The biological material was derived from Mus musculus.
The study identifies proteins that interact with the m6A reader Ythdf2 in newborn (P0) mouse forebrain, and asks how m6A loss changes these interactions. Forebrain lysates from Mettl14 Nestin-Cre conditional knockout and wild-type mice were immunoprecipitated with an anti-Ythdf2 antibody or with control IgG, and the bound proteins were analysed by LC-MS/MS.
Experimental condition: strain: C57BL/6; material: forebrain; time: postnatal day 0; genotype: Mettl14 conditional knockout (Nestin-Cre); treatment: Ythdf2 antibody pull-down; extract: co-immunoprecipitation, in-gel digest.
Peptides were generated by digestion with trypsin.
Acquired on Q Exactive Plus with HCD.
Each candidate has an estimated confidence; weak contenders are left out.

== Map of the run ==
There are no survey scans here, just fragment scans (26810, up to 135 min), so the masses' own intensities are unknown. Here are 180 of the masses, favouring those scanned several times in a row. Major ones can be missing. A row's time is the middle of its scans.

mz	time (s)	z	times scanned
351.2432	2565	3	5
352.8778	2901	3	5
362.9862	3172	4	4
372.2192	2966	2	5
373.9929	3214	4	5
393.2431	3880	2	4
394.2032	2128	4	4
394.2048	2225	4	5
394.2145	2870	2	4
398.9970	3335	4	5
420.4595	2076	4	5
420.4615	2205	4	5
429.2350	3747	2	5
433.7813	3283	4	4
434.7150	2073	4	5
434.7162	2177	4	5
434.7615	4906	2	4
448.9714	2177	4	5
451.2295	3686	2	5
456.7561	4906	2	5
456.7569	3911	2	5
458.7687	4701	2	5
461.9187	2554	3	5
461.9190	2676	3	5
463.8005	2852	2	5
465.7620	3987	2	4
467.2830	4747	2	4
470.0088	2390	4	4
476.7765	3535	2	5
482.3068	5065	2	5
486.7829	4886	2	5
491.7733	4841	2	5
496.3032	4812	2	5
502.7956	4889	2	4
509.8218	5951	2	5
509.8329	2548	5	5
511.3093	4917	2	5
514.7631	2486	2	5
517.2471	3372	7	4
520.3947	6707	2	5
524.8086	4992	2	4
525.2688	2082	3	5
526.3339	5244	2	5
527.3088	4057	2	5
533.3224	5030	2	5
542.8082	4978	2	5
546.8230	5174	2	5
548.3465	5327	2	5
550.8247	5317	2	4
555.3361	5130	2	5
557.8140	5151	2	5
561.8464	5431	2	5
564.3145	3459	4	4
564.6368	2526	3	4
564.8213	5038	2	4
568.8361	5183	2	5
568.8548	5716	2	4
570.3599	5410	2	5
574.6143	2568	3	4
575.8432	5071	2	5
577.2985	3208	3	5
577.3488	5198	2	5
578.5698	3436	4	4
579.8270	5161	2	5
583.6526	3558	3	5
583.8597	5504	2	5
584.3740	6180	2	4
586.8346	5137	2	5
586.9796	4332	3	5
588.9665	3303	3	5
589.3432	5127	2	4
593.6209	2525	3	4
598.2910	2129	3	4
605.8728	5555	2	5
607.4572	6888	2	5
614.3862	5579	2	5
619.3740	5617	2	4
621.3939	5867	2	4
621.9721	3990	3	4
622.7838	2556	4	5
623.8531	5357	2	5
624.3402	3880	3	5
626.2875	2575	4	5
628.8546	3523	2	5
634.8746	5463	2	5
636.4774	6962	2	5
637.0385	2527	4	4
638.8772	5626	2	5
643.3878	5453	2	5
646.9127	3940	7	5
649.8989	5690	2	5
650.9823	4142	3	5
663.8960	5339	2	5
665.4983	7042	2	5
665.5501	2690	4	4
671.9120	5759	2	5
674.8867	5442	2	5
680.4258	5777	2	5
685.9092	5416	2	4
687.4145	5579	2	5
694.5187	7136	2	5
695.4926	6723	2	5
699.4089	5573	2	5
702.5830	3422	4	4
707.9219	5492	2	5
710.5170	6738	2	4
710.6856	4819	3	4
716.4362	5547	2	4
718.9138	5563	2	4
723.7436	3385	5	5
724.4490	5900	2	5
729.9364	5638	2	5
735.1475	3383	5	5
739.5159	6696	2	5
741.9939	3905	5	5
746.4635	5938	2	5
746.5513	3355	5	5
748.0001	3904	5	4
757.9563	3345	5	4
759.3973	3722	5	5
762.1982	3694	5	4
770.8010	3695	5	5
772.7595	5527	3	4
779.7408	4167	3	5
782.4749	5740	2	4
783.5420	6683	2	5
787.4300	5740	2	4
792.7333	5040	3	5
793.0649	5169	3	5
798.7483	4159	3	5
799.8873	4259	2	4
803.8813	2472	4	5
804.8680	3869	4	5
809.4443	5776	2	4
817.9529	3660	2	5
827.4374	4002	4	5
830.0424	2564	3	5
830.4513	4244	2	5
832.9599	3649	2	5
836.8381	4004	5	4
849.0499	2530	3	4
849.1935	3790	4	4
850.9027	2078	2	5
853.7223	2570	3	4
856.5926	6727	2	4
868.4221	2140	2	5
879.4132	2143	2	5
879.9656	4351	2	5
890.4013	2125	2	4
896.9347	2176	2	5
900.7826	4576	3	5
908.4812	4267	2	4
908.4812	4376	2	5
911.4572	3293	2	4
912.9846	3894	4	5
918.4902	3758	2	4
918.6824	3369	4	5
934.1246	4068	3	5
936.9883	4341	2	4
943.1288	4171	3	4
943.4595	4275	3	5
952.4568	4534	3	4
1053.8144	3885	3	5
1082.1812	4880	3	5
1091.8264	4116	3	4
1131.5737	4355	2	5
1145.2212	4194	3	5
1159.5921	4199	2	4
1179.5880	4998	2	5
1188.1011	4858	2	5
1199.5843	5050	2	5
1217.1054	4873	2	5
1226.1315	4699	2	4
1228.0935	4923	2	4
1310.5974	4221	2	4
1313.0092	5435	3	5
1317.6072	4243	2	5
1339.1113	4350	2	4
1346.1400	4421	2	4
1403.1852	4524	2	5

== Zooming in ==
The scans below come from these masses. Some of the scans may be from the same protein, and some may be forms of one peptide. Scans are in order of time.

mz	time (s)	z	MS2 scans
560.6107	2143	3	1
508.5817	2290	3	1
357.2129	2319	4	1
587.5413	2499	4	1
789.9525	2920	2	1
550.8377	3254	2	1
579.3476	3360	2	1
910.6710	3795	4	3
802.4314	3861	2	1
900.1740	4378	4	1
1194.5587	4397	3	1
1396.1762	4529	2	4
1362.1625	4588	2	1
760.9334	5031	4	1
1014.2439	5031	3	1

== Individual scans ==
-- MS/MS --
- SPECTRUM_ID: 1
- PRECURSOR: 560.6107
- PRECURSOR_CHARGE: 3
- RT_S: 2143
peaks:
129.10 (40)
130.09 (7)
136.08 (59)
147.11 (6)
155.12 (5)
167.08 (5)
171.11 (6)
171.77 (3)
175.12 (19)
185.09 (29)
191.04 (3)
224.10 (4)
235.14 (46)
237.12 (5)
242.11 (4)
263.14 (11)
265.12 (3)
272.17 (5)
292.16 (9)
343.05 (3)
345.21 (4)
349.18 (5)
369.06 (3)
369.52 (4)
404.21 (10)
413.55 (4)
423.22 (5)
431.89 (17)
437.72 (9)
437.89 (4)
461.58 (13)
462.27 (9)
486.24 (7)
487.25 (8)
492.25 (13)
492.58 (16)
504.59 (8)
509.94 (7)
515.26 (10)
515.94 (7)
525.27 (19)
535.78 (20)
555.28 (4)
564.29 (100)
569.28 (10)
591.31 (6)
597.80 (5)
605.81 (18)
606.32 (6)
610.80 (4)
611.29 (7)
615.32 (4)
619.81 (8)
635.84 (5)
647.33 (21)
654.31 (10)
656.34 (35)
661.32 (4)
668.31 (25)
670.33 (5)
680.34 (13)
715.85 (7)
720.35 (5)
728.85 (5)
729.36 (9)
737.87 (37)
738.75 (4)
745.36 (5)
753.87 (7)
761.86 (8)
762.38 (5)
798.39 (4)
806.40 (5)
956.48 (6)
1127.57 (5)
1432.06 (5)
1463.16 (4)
Possible peptides:
1. (+57.02)-RGGNRFEPYSNPTK	0.20
2. RGGNRFE(+57.02)PYSNPTK	0.10
From: Heterogeneous nuclear ribonucleoprotein M (Hnrnpm, Q9D0E1), if the peptide is right
Fragment annotation (best match): y1-H2O = 129.10, y1-NH3 = 130.09, immonium Y = 136.08, y1 = 147.11, y3 = 345.21, b7^2+ = 437.72, b8^2+ = 486.24, y10-H2O^2+ = 610.80, b10^2+ = 611.29, y10^2+ = 619.81, b11^2+ = 668.31, y7 = 806.40

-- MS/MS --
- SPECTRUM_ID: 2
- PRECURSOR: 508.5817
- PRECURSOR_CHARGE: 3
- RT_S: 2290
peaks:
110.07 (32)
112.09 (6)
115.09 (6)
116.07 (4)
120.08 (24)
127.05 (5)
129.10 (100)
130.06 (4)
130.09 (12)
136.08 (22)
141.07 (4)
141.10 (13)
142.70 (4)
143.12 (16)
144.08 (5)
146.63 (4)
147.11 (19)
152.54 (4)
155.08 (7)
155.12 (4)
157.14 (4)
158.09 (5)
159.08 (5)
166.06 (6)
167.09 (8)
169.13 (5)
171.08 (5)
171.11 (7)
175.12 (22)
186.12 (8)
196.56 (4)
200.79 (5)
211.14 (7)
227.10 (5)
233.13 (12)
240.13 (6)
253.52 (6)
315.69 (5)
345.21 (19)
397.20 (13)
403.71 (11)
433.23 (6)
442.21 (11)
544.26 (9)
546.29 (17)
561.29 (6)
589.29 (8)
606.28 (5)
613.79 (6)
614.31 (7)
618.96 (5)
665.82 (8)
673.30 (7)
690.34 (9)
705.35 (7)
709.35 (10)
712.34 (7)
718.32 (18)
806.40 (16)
Possible peptides:
1. (+57.02)-GGNRFEPYSNPTK	0.65
From: Heterogeneous nuclear ribonucleoprotein M (Hnrnpm, Q9D0E1), if the peptide is right
Fragment annotation: immonium R-NH3 = 112.09, y2-NH3^2+ = 116.07, immonium F = 120.08, y1-H2O = 129.10, y1-NH3 = 130.09, immonium Y = 136.08, a2 = 144.08, y1 = 147.11, y3 = 345.21, y7^2+ = 403.71, b4 = 442.21, y5 = 546.29, a5 = 561.29, b5 = 589.29, y12^2+ = 705.35, y6 = 709.35, b6 = 718.32, y7 = 806.40

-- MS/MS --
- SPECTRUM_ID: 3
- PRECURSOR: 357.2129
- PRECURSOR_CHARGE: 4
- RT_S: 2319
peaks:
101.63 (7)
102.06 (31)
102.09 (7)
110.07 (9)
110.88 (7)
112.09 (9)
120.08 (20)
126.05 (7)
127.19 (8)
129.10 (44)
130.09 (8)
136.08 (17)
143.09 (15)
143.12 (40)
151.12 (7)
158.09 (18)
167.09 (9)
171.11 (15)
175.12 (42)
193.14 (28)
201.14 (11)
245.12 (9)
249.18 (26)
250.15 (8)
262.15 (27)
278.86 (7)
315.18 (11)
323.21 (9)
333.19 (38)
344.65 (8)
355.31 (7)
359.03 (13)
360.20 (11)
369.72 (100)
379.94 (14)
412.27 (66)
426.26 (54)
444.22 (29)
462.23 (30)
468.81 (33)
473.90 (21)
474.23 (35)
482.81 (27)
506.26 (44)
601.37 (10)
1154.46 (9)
Possible peptides:
1. RKRPAELLEASR	0.99
From: Ribosomal oxygenase 1 (Riox1, Q9JJF3)
Fragment annotation: immonium E = 102.06, immonium R-NH3 = 112.09, y1-NH3 = 158.09, y1 = 175.12, y2-NH3 = 245.12, y2 = 262.15, y3-H2O = 315.18, y3 = 333.19, b6^2+ = 369.72, b7^2+ = 426.26, y4-H2O = 444.22, y4 = 462.23, b8^2+ = 482.81

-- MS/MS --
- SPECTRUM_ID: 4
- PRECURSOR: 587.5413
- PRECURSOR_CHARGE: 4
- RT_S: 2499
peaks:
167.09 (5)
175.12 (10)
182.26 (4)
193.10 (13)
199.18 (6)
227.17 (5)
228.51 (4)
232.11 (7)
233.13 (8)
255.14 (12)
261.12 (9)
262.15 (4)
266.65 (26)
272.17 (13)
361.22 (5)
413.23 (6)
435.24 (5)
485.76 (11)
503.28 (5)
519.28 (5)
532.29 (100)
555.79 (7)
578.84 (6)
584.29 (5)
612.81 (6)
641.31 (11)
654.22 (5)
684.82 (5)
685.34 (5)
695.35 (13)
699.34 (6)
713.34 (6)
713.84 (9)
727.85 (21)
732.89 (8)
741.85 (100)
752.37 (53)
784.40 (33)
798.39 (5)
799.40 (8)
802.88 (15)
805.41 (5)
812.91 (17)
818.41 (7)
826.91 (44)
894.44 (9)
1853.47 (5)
Possible peptides: no peptide assigned

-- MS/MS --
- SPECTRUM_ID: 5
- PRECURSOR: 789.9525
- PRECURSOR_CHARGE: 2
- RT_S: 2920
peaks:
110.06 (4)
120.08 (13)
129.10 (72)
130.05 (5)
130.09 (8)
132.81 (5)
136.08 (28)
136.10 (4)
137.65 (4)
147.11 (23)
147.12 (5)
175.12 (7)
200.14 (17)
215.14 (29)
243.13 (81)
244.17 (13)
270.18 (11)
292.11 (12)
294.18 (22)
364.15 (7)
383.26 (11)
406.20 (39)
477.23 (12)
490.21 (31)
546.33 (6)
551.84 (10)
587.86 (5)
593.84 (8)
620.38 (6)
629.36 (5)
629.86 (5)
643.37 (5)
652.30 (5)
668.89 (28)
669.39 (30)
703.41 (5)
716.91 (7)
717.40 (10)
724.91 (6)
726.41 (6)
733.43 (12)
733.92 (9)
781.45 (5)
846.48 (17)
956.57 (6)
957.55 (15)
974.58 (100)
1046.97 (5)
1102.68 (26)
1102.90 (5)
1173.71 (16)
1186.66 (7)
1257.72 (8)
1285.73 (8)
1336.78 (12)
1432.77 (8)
Possible peptides:
1. IEYAKPTRLNVFK	0.99
From: Heterogeneous nuclear ribonucleoprotein L (Hnrnpl, Q8R081)
Fragment annotation: immonium F = 120.08, y1-H2O = 129.10, y1-NH3 = 130.09, immonium Y = 136.08, y1 = 147.11, internal AK = 200.14, a2 = 215.14, b2 = 243.13, y2 = 294.18, internal EYA = 364.15, b3 = 406.20, b4 = 477.23, y9^2+ = 551.84, b10^2+ = 593.84, y5 = 620.38, b11^2+ = 643.37, y11^2+ = 668.89, y11^2+ isotope = 669.39, b12^2+ = 716.91, y12-NH3^2+ = 724.91, p-NH3^2+ = 781.45, y8-H2O = 956.57, y8-NH3 = 957.55, y8 = 974.58, y9 = 1102.68, y10 = 1173.71, b10 = 1186.66, a11 = 1257.72, b11 = 1285.73, y11 = 1336.78, b12 = 1432.77

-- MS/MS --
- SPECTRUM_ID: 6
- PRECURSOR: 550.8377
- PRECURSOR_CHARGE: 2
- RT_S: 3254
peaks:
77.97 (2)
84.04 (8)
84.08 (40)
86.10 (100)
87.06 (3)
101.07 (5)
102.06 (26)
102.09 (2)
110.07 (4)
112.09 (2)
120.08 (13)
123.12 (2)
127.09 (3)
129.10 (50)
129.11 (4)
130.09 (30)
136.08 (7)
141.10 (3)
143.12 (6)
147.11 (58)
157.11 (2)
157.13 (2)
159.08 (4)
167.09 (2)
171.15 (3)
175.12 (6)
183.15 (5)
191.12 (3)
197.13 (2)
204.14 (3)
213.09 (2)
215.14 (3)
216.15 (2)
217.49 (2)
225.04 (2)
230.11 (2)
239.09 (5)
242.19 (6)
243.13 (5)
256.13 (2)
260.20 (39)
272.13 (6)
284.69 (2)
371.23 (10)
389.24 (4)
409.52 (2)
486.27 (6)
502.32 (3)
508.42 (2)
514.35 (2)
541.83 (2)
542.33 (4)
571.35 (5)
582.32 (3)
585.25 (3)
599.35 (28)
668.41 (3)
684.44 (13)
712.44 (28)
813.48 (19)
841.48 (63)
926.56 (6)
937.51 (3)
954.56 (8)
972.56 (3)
Possible peptides:
1. SRLELLELK	0.95
From: SH3 domain-containing protein 21 (Sh3d21, Q7TSG5)
Fragment annotation: immonium E-H2O = 84.04, immonium K-NH3 = 84.08, immonium L/I = 86.10, immonium E = 102.06, immonium R-NH3 = 112.09, y1-H2O = 129.10, y1-NH3 = 130.09, y1 = 147.11, internal LE-CO = 215.14, y2-H2O = 242.19, internal LE = 243.13, y2 = 260.20, y3-H2O = 371.23, y3 = 389.24, b4 = 486.27, y4 = 502.32, p-H2O^2+ = 541.83, p-NH3^2+ = 542.33, a5 = 571.35, b5-NH3 = 582.32, b5 = 599.35, a6 = 684.44, b6 = 712.44, a7 = 813.48, b7 = 841.48, b8 = 954.56

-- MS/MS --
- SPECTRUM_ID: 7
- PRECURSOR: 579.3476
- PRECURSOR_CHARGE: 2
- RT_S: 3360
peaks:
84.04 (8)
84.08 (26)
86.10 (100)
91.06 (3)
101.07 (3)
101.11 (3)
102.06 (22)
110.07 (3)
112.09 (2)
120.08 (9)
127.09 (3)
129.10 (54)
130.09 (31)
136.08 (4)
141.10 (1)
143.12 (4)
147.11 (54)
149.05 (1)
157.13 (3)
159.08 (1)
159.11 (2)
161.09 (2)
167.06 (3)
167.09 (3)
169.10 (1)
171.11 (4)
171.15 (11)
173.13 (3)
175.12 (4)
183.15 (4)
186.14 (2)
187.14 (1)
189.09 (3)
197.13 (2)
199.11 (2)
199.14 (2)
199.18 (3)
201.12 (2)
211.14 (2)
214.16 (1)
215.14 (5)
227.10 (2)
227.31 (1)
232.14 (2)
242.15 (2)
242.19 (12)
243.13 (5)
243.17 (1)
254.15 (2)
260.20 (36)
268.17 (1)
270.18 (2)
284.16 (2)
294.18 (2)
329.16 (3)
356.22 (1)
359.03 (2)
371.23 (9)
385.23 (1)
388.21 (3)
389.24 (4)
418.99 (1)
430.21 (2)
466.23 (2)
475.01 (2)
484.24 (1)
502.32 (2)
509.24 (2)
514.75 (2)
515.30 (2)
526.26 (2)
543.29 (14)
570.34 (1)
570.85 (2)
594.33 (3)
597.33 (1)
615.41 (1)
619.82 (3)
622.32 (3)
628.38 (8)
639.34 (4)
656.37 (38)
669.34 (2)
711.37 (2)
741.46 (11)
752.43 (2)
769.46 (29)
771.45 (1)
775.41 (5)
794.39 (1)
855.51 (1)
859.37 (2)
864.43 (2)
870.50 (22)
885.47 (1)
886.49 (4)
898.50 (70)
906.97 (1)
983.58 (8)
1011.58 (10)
Possible peptides:
1. (+57.02)-SRLELLELK	0.50
2. SRLE(+57.02)LLELK	0.20
From: SH3 domain-containing protein 21 (Sh3d21, Q7TSG5), if the peptide is right
Fragment annotation (best match): immonium E-H2O = 84.04, immonium K-NH3 = 84.08, immonium L/I = 86.10, immonium K = 101.11, immonium E = 102.06, immonium R-NH3 = 112.09, y1-H2O = 129.10, y1-NH3 = 130.09, y1 = 147.11, internal LE-CO = 215.14, y2-H2O = 242.19, internal LE = 243.13, y2-NH3 = 243.17, y2 = 260.20, y3-H2O = 371.23, b6^2+ = 385.23, y3 = 389.24, y4 = 502.32, a4 = 515.30, b4-NH3 = 526.26, b4 = 543.29, p-H2O^2+ = 570.34, p-H2O^2+ isotope = 570.85, y5 = 615.41, a5 = 628.38, b5-NH3 = 639.34, b5 = 656.37, a6 = 741.46, b6-NH3 = 752.43, b6 = 769.46, a7 = 870.50, b7 = 898.50, a8 = 983.58, b8 = 1011.58

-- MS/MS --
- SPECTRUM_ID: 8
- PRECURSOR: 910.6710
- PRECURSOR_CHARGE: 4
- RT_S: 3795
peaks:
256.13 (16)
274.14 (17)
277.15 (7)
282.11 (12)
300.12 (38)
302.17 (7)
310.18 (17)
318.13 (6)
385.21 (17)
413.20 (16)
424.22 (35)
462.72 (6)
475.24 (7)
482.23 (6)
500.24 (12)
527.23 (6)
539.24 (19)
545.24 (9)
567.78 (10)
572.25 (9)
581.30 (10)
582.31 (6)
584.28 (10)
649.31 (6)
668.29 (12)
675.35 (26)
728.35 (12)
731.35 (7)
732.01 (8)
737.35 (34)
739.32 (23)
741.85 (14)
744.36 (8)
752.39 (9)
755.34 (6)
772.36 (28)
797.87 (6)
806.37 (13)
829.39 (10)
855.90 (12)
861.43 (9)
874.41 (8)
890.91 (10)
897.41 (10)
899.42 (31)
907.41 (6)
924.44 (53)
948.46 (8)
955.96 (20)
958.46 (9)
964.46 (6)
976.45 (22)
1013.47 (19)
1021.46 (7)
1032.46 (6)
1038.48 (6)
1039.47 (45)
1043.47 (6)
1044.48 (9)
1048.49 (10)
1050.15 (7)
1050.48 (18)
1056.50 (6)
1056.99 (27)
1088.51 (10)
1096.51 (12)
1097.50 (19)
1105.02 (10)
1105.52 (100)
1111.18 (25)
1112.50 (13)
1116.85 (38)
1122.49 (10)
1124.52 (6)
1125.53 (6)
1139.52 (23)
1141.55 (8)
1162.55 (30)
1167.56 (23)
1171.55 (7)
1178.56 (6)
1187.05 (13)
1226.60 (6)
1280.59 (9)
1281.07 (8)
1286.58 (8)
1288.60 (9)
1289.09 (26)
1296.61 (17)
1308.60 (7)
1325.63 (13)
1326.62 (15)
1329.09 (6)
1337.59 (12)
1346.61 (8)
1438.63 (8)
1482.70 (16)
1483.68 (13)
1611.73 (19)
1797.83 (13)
Possible peptides: unassigned

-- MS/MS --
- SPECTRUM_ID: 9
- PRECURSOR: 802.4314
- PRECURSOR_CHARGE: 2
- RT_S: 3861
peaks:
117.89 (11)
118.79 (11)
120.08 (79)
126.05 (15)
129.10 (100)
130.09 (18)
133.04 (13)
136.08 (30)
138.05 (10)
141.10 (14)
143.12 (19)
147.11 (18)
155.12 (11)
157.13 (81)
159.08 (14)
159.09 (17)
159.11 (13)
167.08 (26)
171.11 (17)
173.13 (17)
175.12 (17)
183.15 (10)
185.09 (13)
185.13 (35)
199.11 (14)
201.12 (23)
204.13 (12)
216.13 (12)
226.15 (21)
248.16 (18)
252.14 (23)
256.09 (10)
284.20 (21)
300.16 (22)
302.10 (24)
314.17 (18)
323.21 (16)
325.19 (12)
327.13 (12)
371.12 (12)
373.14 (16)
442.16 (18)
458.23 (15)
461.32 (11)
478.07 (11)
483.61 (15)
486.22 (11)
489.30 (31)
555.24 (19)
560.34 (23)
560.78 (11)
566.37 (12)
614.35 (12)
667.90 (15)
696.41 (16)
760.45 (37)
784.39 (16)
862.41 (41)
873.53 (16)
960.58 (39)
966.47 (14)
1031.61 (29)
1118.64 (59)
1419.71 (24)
Possible peptides:
1. AIDDASASISLAQLTK	0.99
From: E3 ubiquitin-protein ligase RBBP6 (Rbbp6, P97868)
Fragment annotation: y1-H2O = 129.10, y1-NH3 = 130.09, y1 = 147.11, a2 = 157.13, b2 = 185.13, y2 = 248.16, b3 = 300.16, internal DDA = 302.10, b5 = 486.22, y4 = 489.30, b6-H2O = 555.24, y5 = 560.34, y7 = 760.45, y8 = 873.53, y9 = 960.58, y10 = 1031.61, y11 = 1118.64, y14 = 1419.71

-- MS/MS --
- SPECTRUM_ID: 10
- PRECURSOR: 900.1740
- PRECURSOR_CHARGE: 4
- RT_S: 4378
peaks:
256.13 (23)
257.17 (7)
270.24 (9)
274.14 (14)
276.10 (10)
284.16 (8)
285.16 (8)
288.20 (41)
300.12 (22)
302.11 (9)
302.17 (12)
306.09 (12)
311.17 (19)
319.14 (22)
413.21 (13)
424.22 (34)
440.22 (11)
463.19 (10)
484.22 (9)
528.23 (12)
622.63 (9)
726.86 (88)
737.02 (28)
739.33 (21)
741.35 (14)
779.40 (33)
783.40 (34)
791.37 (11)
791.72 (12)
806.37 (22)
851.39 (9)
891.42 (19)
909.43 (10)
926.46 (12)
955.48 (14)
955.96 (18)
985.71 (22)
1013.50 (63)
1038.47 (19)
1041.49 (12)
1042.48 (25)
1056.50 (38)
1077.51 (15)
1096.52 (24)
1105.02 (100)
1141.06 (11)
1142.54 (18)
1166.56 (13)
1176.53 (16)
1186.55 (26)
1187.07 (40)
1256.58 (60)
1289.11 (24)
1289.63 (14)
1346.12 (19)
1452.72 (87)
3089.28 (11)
Possible peptides:
1. SVSLTC(+57.02)M(+15.99)INGFYPSDISVEWEKNGKAEDNYK	0.90
Fragment annotation: b3-H2O = 256.13, b3 = 274.14, internal SLT-H2O = 284.16, internal PSD = 300.12, internal SLT = 302.17, internal NGF = 319.14, internal PSDI = 413.21, y3 = 424.22, y19^3+ = 737.02, y6 = 739.33, y12^2+ = 741.35, y20^3+ = 791.37, y16^2+ = 955.48, y9 = 1038.47, y18^2+ = 1056.50, y19-NH3^2+ = 1096.52, y19^2+ = 1105.02, y10 = 1166.56, y20^2+ = 1186.55
Further peaks fit a co-eluting peptide: AYLPVNESFGFTADLR, charge 2, m/z 900.45; its peaks: y2 = 288.20, y7 = 779.40, y10 = 1142.54, y11 = 1256.58, y13 = 1452.72

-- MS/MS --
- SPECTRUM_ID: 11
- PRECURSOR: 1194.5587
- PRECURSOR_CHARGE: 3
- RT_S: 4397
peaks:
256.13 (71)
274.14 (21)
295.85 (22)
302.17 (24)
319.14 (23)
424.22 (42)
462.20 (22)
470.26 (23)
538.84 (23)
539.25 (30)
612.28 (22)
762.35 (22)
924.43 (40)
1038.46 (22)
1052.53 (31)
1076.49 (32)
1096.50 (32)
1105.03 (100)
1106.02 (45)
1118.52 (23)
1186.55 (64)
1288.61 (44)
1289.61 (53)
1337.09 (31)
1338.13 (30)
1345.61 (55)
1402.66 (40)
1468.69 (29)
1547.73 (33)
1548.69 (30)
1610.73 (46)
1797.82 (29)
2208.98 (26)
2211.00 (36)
Compared with scan 10, this peptide measures about 16.01 Da lighter. Shared peaks include scan 10's b3, y3, y9, y19^2+ and y20^2+.
Possible peptides:
1. SVSLTC(+57.02)MINGFYPSDISVEWEKNGKAEDNYK	0.90
Fragment annotation: b3-H2O = 256.13, b3 = 274.14, internal SLT = 302.17, y3 = 424.22, internal SLTC(+57.02) = 462.20, b5-H2O = 470.26, y4 = 539.25, y8 = 924.43, y9 = 1038.46, y19-NH3^2+ = 1096.50, y19^2+ = 1105.03, y20^2+ = 1186.55, y22^2+ = 1288.61, y23-NH3^2+ = 1337.09, y23^2+ = 1345.61, y13 = 1610.73

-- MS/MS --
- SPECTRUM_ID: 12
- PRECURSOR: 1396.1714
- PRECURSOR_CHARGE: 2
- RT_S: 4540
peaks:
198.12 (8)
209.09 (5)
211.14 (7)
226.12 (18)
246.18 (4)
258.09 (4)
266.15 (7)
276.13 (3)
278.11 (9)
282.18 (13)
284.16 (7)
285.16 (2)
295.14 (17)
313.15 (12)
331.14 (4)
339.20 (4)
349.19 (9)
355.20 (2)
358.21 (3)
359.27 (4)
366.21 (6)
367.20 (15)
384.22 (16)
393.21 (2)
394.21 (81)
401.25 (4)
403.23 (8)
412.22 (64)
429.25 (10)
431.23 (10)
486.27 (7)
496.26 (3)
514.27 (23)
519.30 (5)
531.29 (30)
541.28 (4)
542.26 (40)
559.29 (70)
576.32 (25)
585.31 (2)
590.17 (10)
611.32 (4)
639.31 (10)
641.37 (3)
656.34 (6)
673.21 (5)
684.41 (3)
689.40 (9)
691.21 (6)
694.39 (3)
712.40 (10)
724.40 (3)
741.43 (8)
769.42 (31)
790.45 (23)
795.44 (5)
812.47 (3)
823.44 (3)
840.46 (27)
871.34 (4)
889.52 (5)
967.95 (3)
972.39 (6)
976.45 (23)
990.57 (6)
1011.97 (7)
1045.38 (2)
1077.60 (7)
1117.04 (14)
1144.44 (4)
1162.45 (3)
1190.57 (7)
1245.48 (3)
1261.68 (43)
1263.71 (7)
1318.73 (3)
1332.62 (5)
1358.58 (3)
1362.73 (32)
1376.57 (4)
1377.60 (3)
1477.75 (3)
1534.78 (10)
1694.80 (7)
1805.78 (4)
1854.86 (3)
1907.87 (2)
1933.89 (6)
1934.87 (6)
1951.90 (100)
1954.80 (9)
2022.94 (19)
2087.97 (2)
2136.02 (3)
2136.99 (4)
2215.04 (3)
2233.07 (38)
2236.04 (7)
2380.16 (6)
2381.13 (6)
Possible peptides:
1. (+57.02)-APSVFPLAPC(+57.02)C(+57.02)GDTPSSTVTLGC(+57.02)LVK	0.70
Fragment annotation: a2 = 198.12, internal PL = 211.14, b2 = 226.12, y2 = 246.18, internal PC(+57.02) = 258.09, internal PSV-H2O = 266.15, internal PLA = 282.18, internal PSV = 284.16, a3 = 285.16, b3-H2O = 295.14, b3 = 313.15, internal LGC(+57.02) = 331.14, internal FPL = 358.21, y3 = 359.27, a4 = 384.22, b4-H2O = 394.21, b4 = 412.22, internal FPLA = 429.25, internal PSVF = 431.23, y4 = 519.30, a5 = 531.29, b5-H2O = 541.28, b5 = 559.29, y5 = 576.32, internal PC(+57.02)C(+57.02)GD = 590.17, internal PSVFPL = 641.37, b6 = 656.34, y6 = 689.40, internal PC(+57.02)C(+57.02)GDT = 691.21, a7 = 741.43, b7 = 769.42, y7 = 790.45, a8 = 812.47, b8 = 840.46, y8 = 889.52, y18^2+ = 976.45, y9 = 990.57, y19^2+ = 1011.97, y10 = 1077.60, y21^2+ = 1117.04, y22^2+ = 1190.57, y12 = 1261.68, y13 = 1362.73, y14 = 1477.75, y15 = 1534.78, y16 = 1694.80, y18-H2O = 1933.89, y18-NH3 = 1934.87, y18 = 1951.90, y19 = 2022.94, y20 = 2136.02, y21-H2O = 2215.04, y21 = 2233.07

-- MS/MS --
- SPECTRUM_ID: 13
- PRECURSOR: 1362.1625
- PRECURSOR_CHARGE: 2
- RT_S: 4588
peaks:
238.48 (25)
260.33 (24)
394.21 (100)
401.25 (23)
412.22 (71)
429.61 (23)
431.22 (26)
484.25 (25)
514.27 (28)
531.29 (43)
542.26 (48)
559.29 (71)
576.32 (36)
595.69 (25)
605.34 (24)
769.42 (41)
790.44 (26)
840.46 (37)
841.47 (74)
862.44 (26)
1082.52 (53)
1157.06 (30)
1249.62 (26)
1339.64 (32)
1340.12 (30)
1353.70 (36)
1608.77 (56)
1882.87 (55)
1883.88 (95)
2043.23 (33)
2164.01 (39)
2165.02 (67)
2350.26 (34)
Possible peptides: no confident match

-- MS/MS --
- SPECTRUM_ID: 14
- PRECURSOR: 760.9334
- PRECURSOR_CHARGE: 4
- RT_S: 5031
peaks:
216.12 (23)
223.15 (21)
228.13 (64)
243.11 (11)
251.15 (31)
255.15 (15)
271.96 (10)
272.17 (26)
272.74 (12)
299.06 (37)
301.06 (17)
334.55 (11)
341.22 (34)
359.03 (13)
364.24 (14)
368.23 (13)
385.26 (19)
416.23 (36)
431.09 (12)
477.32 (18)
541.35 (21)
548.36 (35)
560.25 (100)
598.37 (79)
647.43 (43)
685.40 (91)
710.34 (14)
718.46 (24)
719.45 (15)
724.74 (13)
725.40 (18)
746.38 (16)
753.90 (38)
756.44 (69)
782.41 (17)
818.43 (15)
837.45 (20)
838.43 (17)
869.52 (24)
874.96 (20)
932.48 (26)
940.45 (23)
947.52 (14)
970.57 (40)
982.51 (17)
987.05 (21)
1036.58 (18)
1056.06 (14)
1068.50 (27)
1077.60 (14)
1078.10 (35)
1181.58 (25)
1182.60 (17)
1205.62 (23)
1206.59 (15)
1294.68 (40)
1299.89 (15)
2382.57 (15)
Possible peptides:
1. HILLAVANDEELNQLLKGVTIASGGVLPR	0.99
From: Core histone macro-H2A.2 (Macroh2a2, Q8CCK0)
Fragment annotation: a2 = 223.15, internal LN = 228.13, internal NQ = 243.11, b2 = 251.15, y2-NH3 = 255.15, y2 = 272.17, b3 = 364.24, y3-NH3 = 368.23, y3 = 385.26, b4 = 477.32, y5 = 541.35, b5 = 548.36, y6 = 598.37, b6 = 647.43, y7 = 685.40, b7 = 718.46, b20^3+ = 724.74, y8 = 756.44, b15^2+ = 837.45, y9 = 869.52, b9 = 947.52, y10 = 970.57, b20-H2O^2+ = 1077.60, b20-NH3^2+ = 1078.10, b11 = 1205.62

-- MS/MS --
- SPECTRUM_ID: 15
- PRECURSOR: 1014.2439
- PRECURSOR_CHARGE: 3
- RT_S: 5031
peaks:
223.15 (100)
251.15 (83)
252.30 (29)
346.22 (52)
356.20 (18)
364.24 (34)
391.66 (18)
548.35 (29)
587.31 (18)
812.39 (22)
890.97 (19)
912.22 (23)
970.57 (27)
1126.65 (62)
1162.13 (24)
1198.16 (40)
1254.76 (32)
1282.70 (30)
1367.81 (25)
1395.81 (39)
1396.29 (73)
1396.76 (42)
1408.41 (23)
Same neutral mass as scan 14, at another charge and at about the same time. Recurring here: that scan's b2, b3, b5 and y10.
Possible peptides:
1. HILLAVANDEELNQLLKGVTIASGGVLPR	0.90
From: Core histone macro-H2A.2 (Macroh2a2, Q8CCK0)
Fragment annotation: a2 = 223.15, b2 = 251.15, b3-H2O = 346.22, b3 = 364.24, b5 = 548.35, y10 = 970.57, y12 = 1126.65, y22^2+ = 1162.13, y13 = 1254.76, y25^2+ = 1282.70, y14 = 1367.81, y27^2+ = 1395.81

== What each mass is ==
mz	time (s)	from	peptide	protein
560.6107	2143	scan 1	(+57.02)-RGGNRFEPYSNPTK (only a guess)	Hnrnpm, if the peptide is right
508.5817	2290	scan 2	(+57.02)-GGNRFEPYSNPTK (uncertain)	Hnrnpm, if the peptide is right
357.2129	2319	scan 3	RKRPAELLEASR	Riox1
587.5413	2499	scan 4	unlabelled	-
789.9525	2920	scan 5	IEYAKPTRLNVFK	Hnrnpl
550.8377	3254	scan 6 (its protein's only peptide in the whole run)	SRLELLELK	Sh3d21 (rests on one peptide)
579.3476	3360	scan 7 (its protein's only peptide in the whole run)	(+57.02)-SRLELLELK (only a guess)	Sh3d21, if the peptide is right (rests on one peptide)
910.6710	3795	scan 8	unlabelled	-
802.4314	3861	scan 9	AIDDASASISLAQLTK	Rbbp6
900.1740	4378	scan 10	SVSLTC(+57.02)M(+15.99)INGFYPSDISVEWEKNGKAEDNYK	-
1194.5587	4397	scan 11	SVSLTC(+57.02)MINGFYPSDISVEWEKNGKAEDNYK	-
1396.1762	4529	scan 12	(+57.02)-APSVFPLAPC(+57.02)C(+57.02)GDTPSSTVTLGC(+57.02)LVK (uncertain)	-
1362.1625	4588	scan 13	unlabelled	-
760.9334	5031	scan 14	HILLAVANDEELNQLLKGVTIASGGVLPR	Macroh2a2
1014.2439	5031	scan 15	HILLAVANDEELNQLLKGVTIASGGVLPR	Macroh2a2